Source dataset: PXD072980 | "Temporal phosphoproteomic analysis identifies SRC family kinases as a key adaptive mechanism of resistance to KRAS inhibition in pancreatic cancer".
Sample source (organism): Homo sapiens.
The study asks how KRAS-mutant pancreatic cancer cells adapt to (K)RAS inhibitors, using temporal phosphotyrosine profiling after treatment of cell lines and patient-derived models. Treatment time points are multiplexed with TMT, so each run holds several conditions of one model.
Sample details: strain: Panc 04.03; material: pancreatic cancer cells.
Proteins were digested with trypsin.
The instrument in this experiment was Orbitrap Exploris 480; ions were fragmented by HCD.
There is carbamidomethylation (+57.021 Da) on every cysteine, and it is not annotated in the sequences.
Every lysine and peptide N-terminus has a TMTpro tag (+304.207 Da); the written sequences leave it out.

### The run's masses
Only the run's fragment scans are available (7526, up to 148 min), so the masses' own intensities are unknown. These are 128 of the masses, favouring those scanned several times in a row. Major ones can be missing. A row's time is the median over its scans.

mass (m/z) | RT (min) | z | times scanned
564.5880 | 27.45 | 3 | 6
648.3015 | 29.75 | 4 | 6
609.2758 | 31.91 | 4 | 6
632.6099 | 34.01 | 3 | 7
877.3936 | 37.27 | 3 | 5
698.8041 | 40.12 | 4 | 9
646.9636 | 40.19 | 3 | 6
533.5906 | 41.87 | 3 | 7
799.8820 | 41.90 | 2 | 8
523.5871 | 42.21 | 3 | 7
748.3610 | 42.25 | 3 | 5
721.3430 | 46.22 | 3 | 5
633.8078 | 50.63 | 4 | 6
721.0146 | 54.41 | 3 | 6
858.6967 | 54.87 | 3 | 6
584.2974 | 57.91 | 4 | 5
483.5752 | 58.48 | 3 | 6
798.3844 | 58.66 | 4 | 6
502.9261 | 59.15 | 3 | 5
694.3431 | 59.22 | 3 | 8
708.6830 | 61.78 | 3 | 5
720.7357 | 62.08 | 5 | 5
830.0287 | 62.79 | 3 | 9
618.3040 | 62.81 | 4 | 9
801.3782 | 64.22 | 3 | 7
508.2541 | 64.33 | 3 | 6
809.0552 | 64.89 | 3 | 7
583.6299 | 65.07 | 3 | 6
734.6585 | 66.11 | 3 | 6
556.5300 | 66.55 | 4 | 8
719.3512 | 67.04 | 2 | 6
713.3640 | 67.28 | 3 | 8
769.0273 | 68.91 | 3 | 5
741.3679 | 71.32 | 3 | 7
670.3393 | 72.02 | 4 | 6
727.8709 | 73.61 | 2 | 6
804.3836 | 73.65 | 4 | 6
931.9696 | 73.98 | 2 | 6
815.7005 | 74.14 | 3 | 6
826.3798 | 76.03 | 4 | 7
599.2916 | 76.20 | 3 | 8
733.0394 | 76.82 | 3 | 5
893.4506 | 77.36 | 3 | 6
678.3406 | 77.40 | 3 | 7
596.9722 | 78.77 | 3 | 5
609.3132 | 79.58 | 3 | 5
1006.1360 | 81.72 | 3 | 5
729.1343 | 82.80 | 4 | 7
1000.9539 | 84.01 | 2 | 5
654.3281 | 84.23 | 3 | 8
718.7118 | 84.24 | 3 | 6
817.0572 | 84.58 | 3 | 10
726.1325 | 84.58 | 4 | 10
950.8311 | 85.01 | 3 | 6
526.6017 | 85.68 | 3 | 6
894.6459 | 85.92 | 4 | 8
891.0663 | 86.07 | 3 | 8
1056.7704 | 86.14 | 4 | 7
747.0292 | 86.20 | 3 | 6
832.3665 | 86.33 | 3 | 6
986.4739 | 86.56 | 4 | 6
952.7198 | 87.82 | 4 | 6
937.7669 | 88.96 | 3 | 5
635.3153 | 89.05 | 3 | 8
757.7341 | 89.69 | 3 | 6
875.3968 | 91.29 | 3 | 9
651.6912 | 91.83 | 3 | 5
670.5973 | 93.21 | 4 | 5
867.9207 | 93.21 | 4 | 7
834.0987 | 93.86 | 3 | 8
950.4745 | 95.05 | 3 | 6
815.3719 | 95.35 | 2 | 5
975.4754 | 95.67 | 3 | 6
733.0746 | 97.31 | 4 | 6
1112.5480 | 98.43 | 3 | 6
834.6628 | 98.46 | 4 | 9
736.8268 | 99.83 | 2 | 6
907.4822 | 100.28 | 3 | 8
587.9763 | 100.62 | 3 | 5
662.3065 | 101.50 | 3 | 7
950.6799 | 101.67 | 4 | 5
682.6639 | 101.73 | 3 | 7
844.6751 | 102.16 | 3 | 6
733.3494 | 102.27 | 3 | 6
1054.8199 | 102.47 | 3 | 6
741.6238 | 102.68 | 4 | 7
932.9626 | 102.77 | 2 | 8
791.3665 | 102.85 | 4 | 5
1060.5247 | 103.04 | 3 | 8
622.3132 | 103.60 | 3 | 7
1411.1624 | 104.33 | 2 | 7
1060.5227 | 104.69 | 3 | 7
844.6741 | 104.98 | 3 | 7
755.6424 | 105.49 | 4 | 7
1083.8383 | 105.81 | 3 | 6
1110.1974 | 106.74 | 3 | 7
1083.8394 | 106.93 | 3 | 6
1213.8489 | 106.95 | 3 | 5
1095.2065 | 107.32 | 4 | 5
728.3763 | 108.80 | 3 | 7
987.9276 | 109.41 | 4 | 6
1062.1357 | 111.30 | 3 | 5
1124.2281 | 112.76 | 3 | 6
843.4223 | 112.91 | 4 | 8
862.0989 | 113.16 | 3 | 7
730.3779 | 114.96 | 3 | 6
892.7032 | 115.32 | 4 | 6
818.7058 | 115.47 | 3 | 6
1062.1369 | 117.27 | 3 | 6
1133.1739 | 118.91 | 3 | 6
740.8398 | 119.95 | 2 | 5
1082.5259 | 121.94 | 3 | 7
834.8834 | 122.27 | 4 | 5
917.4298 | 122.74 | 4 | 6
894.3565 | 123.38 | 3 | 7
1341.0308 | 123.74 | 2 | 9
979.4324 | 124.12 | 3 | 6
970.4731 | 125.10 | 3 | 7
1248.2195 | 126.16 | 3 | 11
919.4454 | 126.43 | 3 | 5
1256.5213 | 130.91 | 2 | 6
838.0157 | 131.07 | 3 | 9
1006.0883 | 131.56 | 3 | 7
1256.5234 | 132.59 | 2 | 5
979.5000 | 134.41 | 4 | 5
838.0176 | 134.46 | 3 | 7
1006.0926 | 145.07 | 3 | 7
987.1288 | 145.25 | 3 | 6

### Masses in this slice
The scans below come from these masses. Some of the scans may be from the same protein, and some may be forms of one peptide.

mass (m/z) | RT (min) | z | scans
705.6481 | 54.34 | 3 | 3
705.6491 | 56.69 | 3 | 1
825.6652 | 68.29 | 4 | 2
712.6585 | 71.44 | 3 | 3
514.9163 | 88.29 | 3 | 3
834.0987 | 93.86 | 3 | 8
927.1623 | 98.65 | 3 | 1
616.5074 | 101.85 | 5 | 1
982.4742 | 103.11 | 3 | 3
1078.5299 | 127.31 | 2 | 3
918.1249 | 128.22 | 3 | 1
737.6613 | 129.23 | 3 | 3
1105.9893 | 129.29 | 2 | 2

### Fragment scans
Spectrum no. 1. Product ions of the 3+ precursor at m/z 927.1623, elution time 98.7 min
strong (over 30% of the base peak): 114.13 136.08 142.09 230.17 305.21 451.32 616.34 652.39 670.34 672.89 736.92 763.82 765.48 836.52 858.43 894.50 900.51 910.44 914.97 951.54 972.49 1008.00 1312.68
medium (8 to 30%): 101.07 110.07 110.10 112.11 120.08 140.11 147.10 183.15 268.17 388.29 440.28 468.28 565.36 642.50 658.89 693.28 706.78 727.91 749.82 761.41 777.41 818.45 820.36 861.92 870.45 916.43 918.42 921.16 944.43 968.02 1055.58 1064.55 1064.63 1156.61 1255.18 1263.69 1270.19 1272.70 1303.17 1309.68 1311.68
Top candidate: YSDKELQY(ph)IDAISNK, very strong
Annotated peaks: Q immonium = 101.07 | Y immonium = 136.08 | intact tag = 305.21 | a1 = 440.28 | y1 = 451.32 | b1 = 468.28 | y2 = 565.36 | b5(2+) = 616.34 | y3 = 652.39 | b3 = 670.34 | b6(2+) = 672.89 | b7-18(2+) = 727.91 | b7(2+) = 736.92 | y4 = 765.48 | y5 = 836.52 | b8(2+) = 858.43 | prec-98(3+) = 894.50 | b9(2+) = 914.97 | prec-18(3+) = 921.16 | y6 = 951.54 | b10(2+) = 972.49 | b11(2+) = 1008.00 | y12(2+) = 1055.58 | b12(2+) = 1064.55 | y7 = 1064.63 | y14(2+) = 1156.61

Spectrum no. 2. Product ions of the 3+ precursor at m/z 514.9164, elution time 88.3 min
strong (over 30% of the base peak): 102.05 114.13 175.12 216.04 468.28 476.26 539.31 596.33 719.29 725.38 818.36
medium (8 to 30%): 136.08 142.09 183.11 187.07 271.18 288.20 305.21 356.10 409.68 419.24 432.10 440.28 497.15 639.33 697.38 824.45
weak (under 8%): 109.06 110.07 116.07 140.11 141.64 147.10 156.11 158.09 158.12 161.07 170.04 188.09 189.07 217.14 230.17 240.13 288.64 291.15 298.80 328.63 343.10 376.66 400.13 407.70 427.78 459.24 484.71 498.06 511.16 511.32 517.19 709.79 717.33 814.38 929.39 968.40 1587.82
Top candidate: YAGEVY(ph)GMIR, very strong
Annotated peaks: E immonium = 102.05 | Y immonium = 136.08 | y1-17 = 158.09 | internal GM-28 = 161.07 | y1 = 175.12 | internal GE = 187.07 | internal GM = 189.07 | Y(ph) immonium = 216.04 | y2-17 = 271.18 | y2 = 288.20 | intact tag = 305.21 | internal VY(ph) = 343.10 | internal VY(ph)G = 400.13 | y6(2+) = 409.68 | y3 = 419.24 | internal Y(ph)GM = 432.10 | a1 = 440.28 | y4-17 = 459.24 | b1 = 468.28 | y4 = 476.26 | a2 = 511.32 | b2 = 539.31 | b3 = 596.33 | a4 = 697.38 | y5 = 719.29 | b4 = 725.38 | y6 = 818.36 | b5 = 824.45 | y7-18 = 929.39

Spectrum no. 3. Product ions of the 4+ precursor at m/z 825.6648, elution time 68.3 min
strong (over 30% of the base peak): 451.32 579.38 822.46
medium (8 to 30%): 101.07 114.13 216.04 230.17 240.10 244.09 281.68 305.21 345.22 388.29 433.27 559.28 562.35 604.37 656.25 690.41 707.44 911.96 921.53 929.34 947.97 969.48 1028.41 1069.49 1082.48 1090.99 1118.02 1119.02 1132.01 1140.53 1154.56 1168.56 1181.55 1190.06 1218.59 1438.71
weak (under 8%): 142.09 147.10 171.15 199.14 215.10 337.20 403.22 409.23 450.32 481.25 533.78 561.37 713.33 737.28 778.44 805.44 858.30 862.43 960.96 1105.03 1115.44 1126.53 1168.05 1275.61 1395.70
Top candidate: CDKNS(ph)S(ph)DKEIDLDQQK, strong
Annotated peaks: Q immonium = 101.07 | y2-17(2+) = 281.68 | intact tag = 305.21 | y4-17(2+) = 403.22 | y1 = 451.32 | y2-18 = 561.37 | y2-17 = 562.35 | y2 = 579.38 | y3-17 = 690.41 | y3 = 707.44 | y4-17 = 805.44 | y4 = 822.46 | b5-18 = 1275.61

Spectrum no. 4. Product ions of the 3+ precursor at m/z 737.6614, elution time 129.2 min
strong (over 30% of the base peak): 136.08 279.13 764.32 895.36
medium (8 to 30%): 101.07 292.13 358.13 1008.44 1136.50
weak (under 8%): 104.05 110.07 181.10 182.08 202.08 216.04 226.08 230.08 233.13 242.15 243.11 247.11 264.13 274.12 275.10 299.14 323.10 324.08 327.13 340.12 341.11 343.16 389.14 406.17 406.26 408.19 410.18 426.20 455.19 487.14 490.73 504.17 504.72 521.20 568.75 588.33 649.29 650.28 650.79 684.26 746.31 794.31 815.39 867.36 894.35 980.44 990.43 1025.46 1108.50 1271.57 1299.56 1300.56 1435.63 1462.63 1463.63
Top candidate: TY(ph)DMIQYYQNDIPY, very strong
Annotated peaks: Q immonium = 101.07 | M immonium = 104.05 | Y immonium = 136.08 | y1 = 182.08 | internal ND-28 = 202.08 | Y(ph) immonium = 216.04 | internal ND = 230.08 | internal IQ = 242.15 | internal QN = 243.11 | internal QY-28 = 264.13 | y2 = 279.13 | internal QY = 292.13 | internal YY-28 = 299.14 | internal YY = 327.13 | internal NDI = 343.16 | internal QND = 358.13 | internal YQN = 406.17 | b1 = 406.26 | internal QYY = 455.19 | internal YQND = 521.20 | b2 = 649.29 | b3-18 = 746.31 | b3 = 764.32 | a4 = 867.36 | b4 = 895.36 | a5 = 980.44 | b5-18 = 990.43 | b5 = 1008.44 | a6 = 1108.50 | b6 = 1136.50 | a7 = 1271.57 | b7 = 1299.56 | b7 isotope = 1300.56 | b8 = 1462.63 | b8 isotope = 1463.63

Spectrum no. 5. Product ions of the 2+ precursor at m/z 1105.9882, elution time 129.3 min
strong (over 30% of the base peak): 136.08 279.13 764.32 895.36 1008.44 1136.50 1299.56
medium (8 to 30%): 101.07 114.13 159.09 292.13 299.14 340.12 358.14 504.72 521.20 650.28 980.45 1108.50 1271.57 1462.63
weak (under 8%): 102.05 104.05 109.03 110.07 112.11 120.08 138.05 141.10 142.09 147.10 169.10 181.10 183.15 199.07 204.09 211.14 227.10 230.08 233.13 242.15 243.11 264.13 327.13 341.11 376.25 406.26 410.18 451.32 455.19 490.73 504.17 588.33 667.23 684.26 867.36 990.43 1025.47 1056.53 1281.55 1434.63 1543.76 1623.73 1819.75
The same neutral mass as scan 4, at another charge and at about the same time. The peaks in common include that scan's b1, b3, b4, b5, b6, b7, b8 and y2.
Top candidate: TY(ph)DMIQYYQNDIPY, very strong
Annotated peaks: Q immonium = 101.07 | M immonium = 104.05 | Y immonium = 136.08 | internal IP-28 = 183.15 | internal IP = 211.14 | internal ND = 230.08 | internal IQ = 242.15 | internal QN = 243.11 | internal QY-28 = 264.13 | y2 = 279.13 | internal QY = 292.13 | internal YY-28 = 299.14 | internal YY = 327.13 | internal QND = 358.14 | b1 = 406.26 | internal QYY = 455.19 | internal YQND = 521.20 | b3 = 764.32 | a4 = 867.36 | b4 = 895.36 | a5 = 980.45 | b5-18 = 990.43 | b5 = 1008.44 | a6 = 1108.50 | b6 = 1136.50 | a7 = 1271.57 | b7-18 = 1281.55 | b7 = 1299.56 | a8 = 1434.63 | b8 = 1462.63 | b11 = 1819.75

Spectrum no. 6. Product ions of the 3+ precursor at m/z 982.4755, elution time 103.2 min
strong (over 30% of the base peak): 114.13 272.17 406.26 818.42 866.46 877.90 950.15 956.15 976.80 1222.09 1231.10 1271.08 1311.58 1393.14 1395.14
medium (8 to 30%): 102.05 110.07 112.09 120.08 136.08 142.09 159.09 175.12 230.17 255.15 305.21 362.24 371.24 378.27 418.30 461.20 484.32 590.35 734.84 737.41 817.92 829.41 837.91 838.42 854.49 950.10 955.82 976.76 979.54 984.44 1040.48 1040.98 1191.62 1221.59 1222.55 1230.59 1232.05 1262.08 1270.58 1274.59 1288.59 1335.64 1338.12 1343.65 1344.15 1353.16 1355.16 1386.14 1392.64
Top candidate: TPSFELPDASERPPTY(ph)CELVPR, very strong
Annotated peaks: E immonium = 102.05 | R-17 immonium = 112.09 | F immonium = 120.08 | Y immonium = 136.08 | y1 = 175.12 | y2-17 = 255.15 | y2 = 272.17 | intact tag = 305.21 | y3 = 371.24 | a1 = 378.27 | b1 = 406.26 | internal PSFE = 461.20 | y4 = 484.32 | b3 = 590.35 | b4 = 737.41 | b12(2+) = 817.92 | b12(2+) isotope = 818.42 | b5 = 866.46 | y14(2+) = 877.90 | prec-17(3+) = 976.80 | b6 = 979.54 | y17(2+) = 1040.48 | y17(2+) isotope = 1040.98 | b8 = 1191.62 | b18-18(2+) = 1222.55 | y21-17(2+) = 1262.08 | y21(2+) = 1270.58 | y10 = 1311.58

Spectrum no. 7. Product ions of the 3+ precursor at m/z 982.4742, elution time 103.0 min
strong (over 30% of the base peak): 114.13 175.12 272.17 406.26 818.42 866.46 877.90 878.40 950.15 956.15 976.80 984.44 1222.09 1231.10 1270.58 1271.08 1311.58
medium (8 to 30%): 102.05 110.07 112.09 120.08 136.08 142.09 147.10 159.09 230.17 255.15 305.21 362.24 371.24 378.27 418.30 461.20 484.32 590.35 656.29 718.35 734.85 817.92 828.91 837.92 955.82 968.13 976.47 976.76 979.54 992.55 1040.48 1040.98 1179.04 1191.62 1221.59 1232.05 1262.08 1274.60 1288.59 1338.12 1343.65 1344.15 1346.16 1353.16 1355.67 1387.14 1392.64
The same precursor as scan 6 and at about the same time. The peaks in common include that scan's y1, y2, y3, y4, y10, y14(2+), y17(2+) and y21(2+).
Top candidate: TPSFELPDASERPPTY(ph)CELVPR, moderate; alternatively TPSFELPDASERPPT(ph)YCELVPR, very weak
Too few site-determining ions to place the modification firmly.
Annotated peaks for the first candidate: E immonium = 102.05 | R-17 immonium = 112.09 | F immonium = 120.08 | Y immonium = 136.08 | y1 = 175.12 | y2-17 = 255.15 | y2 = 272.17 | intact tag = 305.21 | y3 = 371.24 | a1 = 378.27 | b1 = 406.26 | internal PSFE = 461.20 | y4 = 484.32 | b3 = 590.35 | y10(2+) = 656.29 | b12(2+) = 817.92 | b12(2+) isotope = 818.42 | b5 = 866.46 | y14(2+) = 877.90 | y14(2+) isotope = 878.40 | prec-18(3+) = 976.47 | prec-17(3+) = 976.80 | b6 = 979.54 | y17(2+) = 1040.48 | y17(2+) isotope = 1040.98 | b8 = 1191.62 | y21-17(2+) = 1262.08 | y21(2+) = 1270.58 | y10 = 1311.58

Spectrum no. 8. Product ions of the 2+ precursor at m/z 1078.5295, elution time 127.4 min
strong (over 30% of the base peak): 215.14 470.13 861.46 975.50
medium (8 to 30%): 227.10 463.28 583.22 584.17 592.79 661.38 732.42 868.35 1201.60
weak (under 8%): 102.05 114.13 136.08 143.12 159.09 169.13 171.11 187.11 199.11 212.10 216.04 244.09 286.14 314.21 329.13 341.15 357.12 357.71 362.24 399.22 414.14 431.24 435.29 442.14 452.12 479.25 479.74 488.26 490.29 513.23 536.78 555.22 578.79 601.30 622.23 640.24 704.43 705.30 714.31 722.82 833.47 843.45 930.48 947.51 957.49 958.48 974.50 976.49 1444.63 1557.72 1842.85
Top candidate: GTPTAENPEY(ph)LGLDVPV, very strong
Annotated peaks: E immonium = 102.05 | Y immonium = 136.08 | internal LG-28 = 143.12 | internal LG = 171.11 | internal TP = 199.11 | internal NP = 212.10 | y2 = 215.14 | Y(ph) immonium = 216.04 | internal PE = 227.10 | internal EN = 244.09 | internal GLD = 286.14 | y3 = 314.21 | internal Y(ph)L-28 = 329.13 | internal ENP = 341.15 | internal Y(ph)L = 357.12 | b1 = 362.24 | internal LGLD = 399.22 | internal Y(ph)LG = 414.14 | a2 = 435.29 | internal PEY(ph)-18 = 452.12 | b2 = 463.28 | internal PEY(ph) = 470.13 | internal PTAEN = 513.23 | internal PEY(ph)L = 583.22 | internal NPEY(ph) = 584.17 | internal PEY(ph)LG = 640.24 | b4 = 661.38 | a5 = 704.43 | b5 = 732.42 | a6 = 833.47 | b6-18 = 843.45 | b6 = 861.46 | a7 = 947.51 | b7-18 = 957.49 | b7-17 = 958.48 | b7 = 975.50 | b9 = 1201.60 | b10 = 1444.63 | b11 = 1557.72 | b14 = 1842.85

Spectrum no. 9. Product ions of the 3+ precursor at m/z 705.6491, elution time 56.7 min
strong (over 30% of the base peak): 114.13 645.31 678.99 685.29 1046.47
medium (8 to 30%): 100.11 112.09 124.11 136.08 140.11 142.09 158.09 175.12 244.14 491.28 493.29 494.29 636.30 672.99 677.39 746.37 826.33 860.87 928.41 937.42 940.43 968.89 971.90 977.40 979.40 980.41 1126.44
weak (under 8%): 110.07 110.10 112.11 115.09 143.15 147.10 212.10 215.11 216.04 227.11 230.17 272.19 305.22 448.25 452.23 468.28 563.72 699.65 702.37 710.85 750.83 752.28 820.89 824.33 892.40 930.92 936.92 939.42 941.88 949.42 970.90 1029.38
Top candidate: YYDSRPGGYGY(ph)GYGR, moderate; alternatively YY(ph)DSRPGGYGYGYGR, very weak; alternatively YYDSRPGGY(ph)GYGYGR, very weak
Too few site-determining ions to place the modification firmly.
Annotated peaks for the first candidate: R-17 immonium = 112.09 | Y immonium = 136.08 | y1-17 = 158.09 | y1 = 175.12 | internal PGG = 212.10 | y2-17 = 215.11 | Y(ph) immonium = 216.04 | intact tag = 305.22 | y4 = 452.23 | b1 = 468.28 | y10(2+) = 563.72 | prec-98(3+) = 672.99 | y12(2+) = 685.29 | prec-18(3+) = 699.65 | b10(2+) = 710.85 | b3 = 746.37 | y6 = 752.28 | y14(2+) = 824.33 | b12(2+) = 860.87 | y9 = 1029.38 | y10 = 1126.44

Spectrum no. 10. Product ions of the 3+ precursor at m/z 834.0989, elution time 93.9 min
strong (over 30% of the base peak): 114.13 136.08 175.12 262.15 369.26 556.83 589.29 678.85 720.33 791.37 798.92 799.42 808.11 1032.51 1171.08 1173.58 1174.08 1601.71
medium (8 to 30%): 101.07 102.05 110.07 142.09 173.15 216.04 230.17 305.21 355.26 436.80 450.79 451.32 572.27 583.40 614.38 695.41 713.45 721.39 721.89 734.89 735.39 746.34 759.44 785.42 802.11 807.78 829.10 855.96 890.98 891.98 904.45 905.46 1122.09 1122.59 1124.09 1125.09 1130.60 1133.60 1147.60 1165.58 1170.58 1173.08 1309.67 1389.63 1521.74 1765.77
Top candidate: KYPDY(ph)IQIAMPTESR, very strong
Annotated peaks: Q immonium = 101.07 | E immonium = 102.05 | Y immonium = 136.08 | y1 = 175.12 | Y(ph) immonium = 216.04 | y2 = 262.15 | intact tag = 305.21 | b1(2+) = 369.26 | b2(2+) = 450.79 | b4(2+) = 556.83 | y5-17 = 572.27 | y5 = 589.29 | y6 = 720.33 | b6(2+) = 734.89 | b6(2+) isotope = 735.39 | y7 = 791.37 | b7(2+) = 798.92 | b7(2+) isotope = 799.42 | b9(2+) = 890.98 | y8 = 904.45 | y9 = 1032.51

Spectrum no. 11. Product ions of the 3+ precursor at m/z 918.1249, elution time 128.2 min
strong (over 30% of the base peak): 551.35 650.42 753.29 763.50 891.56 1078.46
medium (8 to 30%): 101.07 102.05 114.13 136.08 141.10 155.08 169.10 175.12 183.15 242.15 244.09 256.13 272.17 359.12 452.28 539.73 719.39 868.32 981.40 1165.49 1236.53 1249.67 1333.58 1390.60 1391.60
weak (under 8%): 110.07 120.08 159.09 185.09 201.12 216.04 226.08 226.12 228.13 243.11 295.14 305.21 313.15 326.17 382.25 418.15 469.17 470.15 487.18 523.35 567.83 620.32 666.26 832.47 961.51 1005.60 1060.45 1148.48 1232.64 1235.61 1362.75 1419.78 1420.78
Top candidate: FVVIQNEDLGPASPLDSTFY(ph)R, very strong
Annotated peaks: Q immonium = 101.07 | E immonium = 102.05 | F immonium = 120.08 | Y immonium = 136.08 | internal PA-28 = 141.10 | internal GP = 155.08 | internal PA = 169.10 | y1 = 175.12 | internal SP = 185.09 | Y(ph) immonium = 216.04 | internal NE-18 = 226.08 | internal GPA = 226.12 | internal IQ = 242.15 | internal QN = 243.11 | internal NE = 244.09 | internal PAS = 256.13 | intact tag = 305.21 | internal GPAS = 313.15 | internal PLD = 326.17 | internal NED = 359.12 | y2 = 418.15 | b1 = 452.28 | internal QNED = 487.18 | a2 = 523.35 | y8(2+) = 539.73 | b2 = 551.35 | b3 = 650.42 | y4 = 666.26 | y5 = 753.29 | b4 = 763.50 | y6 = 868.32 | b5 = 891.56 | y7 = 981.40 | b6 = 1005.60 | y8-18 = 1060.45 | y8 = 1078.46 | y9 = 1165.49 | b8-17 = 1232.64 | y10 = 1236.53 | b8 = 1249.67 | y11 = 1333.58 | b9 = 1362.75 | y12 = 1390.60 | y12 isotope = 1391.60 | b10 = 1419.78 | b10 isotope = 1420.78

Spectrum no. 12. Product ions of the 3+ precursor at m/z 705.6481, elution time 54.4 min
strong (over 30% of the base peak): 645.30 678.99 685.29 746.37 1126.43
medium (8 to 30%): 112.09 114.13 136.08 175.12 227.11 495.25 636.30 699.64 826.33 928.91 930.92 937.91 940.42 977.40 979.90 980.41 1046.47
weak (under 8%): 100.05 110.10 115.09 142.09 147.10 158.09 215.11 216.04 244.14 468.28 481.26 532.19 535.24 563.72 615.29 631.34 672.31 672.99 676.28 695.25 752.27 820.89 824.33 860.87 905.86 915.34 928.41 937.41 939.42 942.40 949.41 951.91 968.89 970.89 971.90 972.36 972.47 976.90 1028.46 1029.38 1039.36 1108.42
Top candidate: YYDSRPGGYGYGY(ph)GR, moderate; alternatively YYDSRPGGYGY(ph)GYGR, very weak
Too few site-determining ions to place the modification firmly.
Annotated peaks for the first candidate: R-17 immonium = 112.09 | Y immonium = 136.08 | y1-17 = 158.09 | y1 = 175.12 | y2-17 = 215.11 | Y(ph) immonium = 216.04 | internal SR = 244.14 | b1 = 468.28 | b5(2+) = 495.25 | y4 = 532.19 | y10(2+) = 563.72 | b2 = 631.34 | prec-98(3+) = 672.99 | y12-18(2+) = 676.28 | y12(2+) = 685.29 | y5 = 695.25 | prec-18(3+) = 699.64 | b3 = 746.37 | y6 = 752.27 | b12(2+) = 820.89 | y14(2+) = 824.33 | y7 = 915.34 | b13(2+) = 942.40 | y8 = 972.36 | b5-17 = 972.47 | y9 = 1029.38 | y10 = 1126.43

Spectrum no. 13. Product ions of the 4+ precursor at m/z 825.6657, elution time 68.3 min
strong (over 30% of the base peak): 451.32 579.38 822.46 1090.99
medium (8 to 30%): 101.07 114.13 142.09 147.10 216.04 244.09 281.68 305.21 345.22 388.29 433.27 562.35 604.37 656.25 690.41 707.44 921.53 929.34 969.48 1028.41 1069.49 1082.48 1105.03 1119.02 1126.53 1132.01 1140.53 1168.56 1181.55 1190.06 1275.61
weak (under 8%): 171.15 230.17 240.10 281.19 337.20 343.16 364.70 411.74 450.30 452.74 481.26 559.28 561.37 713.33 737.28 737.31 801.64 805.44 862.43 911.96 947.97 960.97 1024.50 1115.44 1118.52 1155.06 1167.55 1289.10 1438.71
The same precursor as scan 3 and at about the same time. Shared peaks include that scan's y1, y2, y3 and y4.
Top candidate: CDKNS(ph)S(ph)DKEIDLDQQK, strong
Annotated peaks: Q immonium = 101.07 | y2-17(2+) = 281.68 | intact tag = 305.21 | y4(2+) = 411.74 | y1 = 451.32 | y2-18 = 561.37 | y2-17 = 562.35 | y2 = 579.38 | y3-17 = 690.41 | y3 = 707.44 | y4-17 = 805.44 | y4 = 822.46 | b5-18 = 1275.61

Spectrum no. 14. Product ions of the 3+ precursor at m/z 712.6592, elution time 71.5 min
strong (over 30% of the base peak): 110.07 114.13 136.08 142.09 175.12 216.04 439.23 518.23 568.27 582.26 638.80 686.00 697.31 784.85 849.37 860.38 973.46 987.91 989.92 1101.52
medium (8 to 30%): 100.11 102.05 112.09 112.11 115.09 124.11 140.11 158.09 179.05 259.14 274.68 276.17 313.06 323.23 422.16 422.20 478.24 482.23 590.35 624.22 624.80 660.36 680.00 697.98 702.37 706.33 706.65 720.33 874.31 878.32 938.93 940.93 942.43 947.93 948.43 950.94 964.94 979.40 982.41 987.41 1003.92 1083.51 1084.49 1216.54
Top candidate: SREY(ph)DQLYEEYTR, very strong
Annotated peaks: E immonium = 102.05 | R-17 immonium = 112.09 | Y immonium = 136.08 | y1-17 = 158.09 | y1 = 175.12 | Y(ph) immonium = 216.04 | y2-17 = 259.14 | b2(2+) = 274.68 | y2 = 276.17 | internal YEE = 422.16 | y3-17 = 422.20 | y3 = 439.23 | b5(2+) = 518.23 | y4 = 568.27 | b6(2+) = 582.26 | b7(2+) = 638.80 | b3-17 = 660.36 | prec-98(3+) = 680.00 | y5 = 697.31 | prec-18(3+) = 706.65 | b8(2+) = 720.33 | b9(2+) = 784.85 | b10(2+) = 849.37 | y6 = 860.38 | y7 = 973.46 | y8-18 = 1083.51 | y8-17 = 1084.49 | y8 = 1101.52 | y9 = 1216.54

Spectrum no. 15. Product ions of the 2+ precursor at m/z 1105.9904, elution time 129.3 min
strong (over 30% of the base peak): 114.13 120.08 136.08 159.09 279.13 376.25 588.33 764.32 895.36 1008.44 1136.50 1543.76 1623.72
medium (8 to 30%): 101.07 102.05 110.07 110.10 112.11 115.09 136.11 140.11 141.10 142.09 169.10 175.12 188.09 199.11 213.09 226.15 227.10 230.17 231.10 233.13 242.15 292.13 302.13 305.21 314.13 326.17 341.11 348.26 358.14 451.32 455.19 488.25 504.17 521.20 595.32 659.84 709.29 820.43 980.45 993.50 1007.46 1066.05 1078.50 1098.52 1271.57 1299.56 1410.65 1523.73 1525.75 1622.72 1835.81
Same neutral mass as scan 4, at another charge and at about the same time. The peaks in common include scan 4's b3, b4, b5, b6, b7 and y2.
Top candidate: TY(ph)DMIQYYQNDIPY, strong
Annotated peaks: Q immonium = 101.07 | Y immonium = 136.08 | y2 = 279.13 | intact tag = 305.21 | internal DIP = 326.17 | internal QND = 358.14 | internal QYY = 455.19 | internal YQND = 521.20 | b3 = 764.32 | b4 = 895.36 | a5 = 980.45 | b5 = 1008.44 | b6 = 1136.50 | a7 = 1271.57 | b7 = 1299.56

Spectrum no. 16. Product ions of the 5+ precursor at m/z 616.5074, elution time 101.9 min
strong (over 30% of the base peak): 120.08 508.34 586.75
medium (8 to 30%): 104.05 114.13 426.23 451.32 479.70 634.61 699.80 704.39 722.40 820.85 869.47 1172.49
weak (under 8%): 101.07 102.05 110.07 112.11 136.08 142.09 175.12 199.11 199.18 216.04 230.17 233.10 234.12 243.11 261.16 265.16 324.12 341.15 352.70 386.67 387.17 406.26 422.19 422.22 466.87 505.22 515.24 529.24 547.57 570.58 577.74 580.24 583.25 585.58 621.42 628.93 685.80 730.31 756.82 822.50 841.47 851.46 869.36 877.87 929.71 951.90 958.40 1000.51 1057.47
Top candidate: SHY(ph)ADVDPENQNFLLESNLGK, very strong
Annotated peaks: Q immonium = 101.07 | E immonium = 102.05 | H immonium = 110.07 | F immonium = 120.08 | Y immonium = 136.08 | Y(ph) immonium = 216.04 | internal NQ = 243.11 | internal FL = 261.16 | b2(2+) = 265.16 | internal PEN = 341.15 | b3(2+) = 386.67 | b4(2+) = 422.19 | y1 = 451.32 | b5(2+) = 479.70 | y2 = 508.34 | b6(2+) = 529.24 | b7-18(2+) = 577.74 | internal PENQN = 583.25 | b7(2+) = 586.75 | y3 = 621.42 | b9(2+) = 699.80 | internal PENQNF = 730.31 | b10(2+) = 756.82 | b11(2+) = 820.85 | y5 = 822.50 | b12-17(2+) = 869.36 | b12(2+) = 877.87 | b5 = 958.40 | b6 = 1057.47 | b7 = 1172.49

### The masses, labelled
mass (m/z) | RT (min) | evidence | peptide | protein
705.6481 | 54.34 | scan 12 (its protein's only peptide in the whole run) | YYDSRPGGYGYGY(ph)GR (site uncertain) | RBM3 (rests on one peptide)
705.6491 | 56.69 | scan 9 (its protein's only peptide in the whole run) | YYDSRPGGYGY(ph)GYGR (site uncertain) | RBM3 (rests on one peptide)
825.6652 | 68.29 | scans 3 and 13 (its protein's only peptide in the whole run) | CDKNS(ph)S(ph)DKEIDLDQQK | FSIP2 (rests on one peptide)
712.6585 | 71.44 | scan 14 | SREY(ph)DQLYEEYTR | PIK3R2
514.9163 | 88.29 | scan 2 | YAGEVY(ph)GMIR | PI4KA
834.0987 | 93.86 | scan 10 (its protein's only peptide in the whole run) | KYPDY(ph)IQIAMPTESR | SGMS2 (rests on one peptide)
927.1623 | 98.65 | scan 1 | YSDKELQY(ph)IDAISNK | BAIAP2
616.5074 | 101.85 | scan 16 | SHY(ph)ADVDPENQNFLLESNLGK | SLC38A2
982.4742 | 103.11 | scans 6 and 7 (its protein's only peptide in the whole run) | TPSFELPDASERPPTY(ph)CELVPR | SH2D3A (rests on one peptide)
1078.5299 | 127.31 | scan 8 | GTPTAENPEY(ph)LGLDVPV | ERBB2
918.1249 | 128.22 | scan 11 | FVVIQNEDLGPASPLDSTFY(ph)R | ERBB2
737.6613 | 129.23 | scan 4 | TY(ph)DMIQYYQNDIPY | PI4KA
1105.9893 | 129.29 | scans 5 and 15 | TY(ph)DMIQYYQNDIPY | PI4KA

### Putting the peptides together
- Scans 2, 4, 5 and 15: 2 peptides of Phosphatidylinositol 4-kinase alpha (PI4KA, P42356). These scans cover residues 1149-1158 and 2089-2102 of its 2102 residues.
- Scans 8 and 11: 2 peptides of Receptor tyrosine-protein kinase erbB-2 (ERBB2, P04626). These scans cover residues 986-1006 and 1239-1255 of its 1255 residues.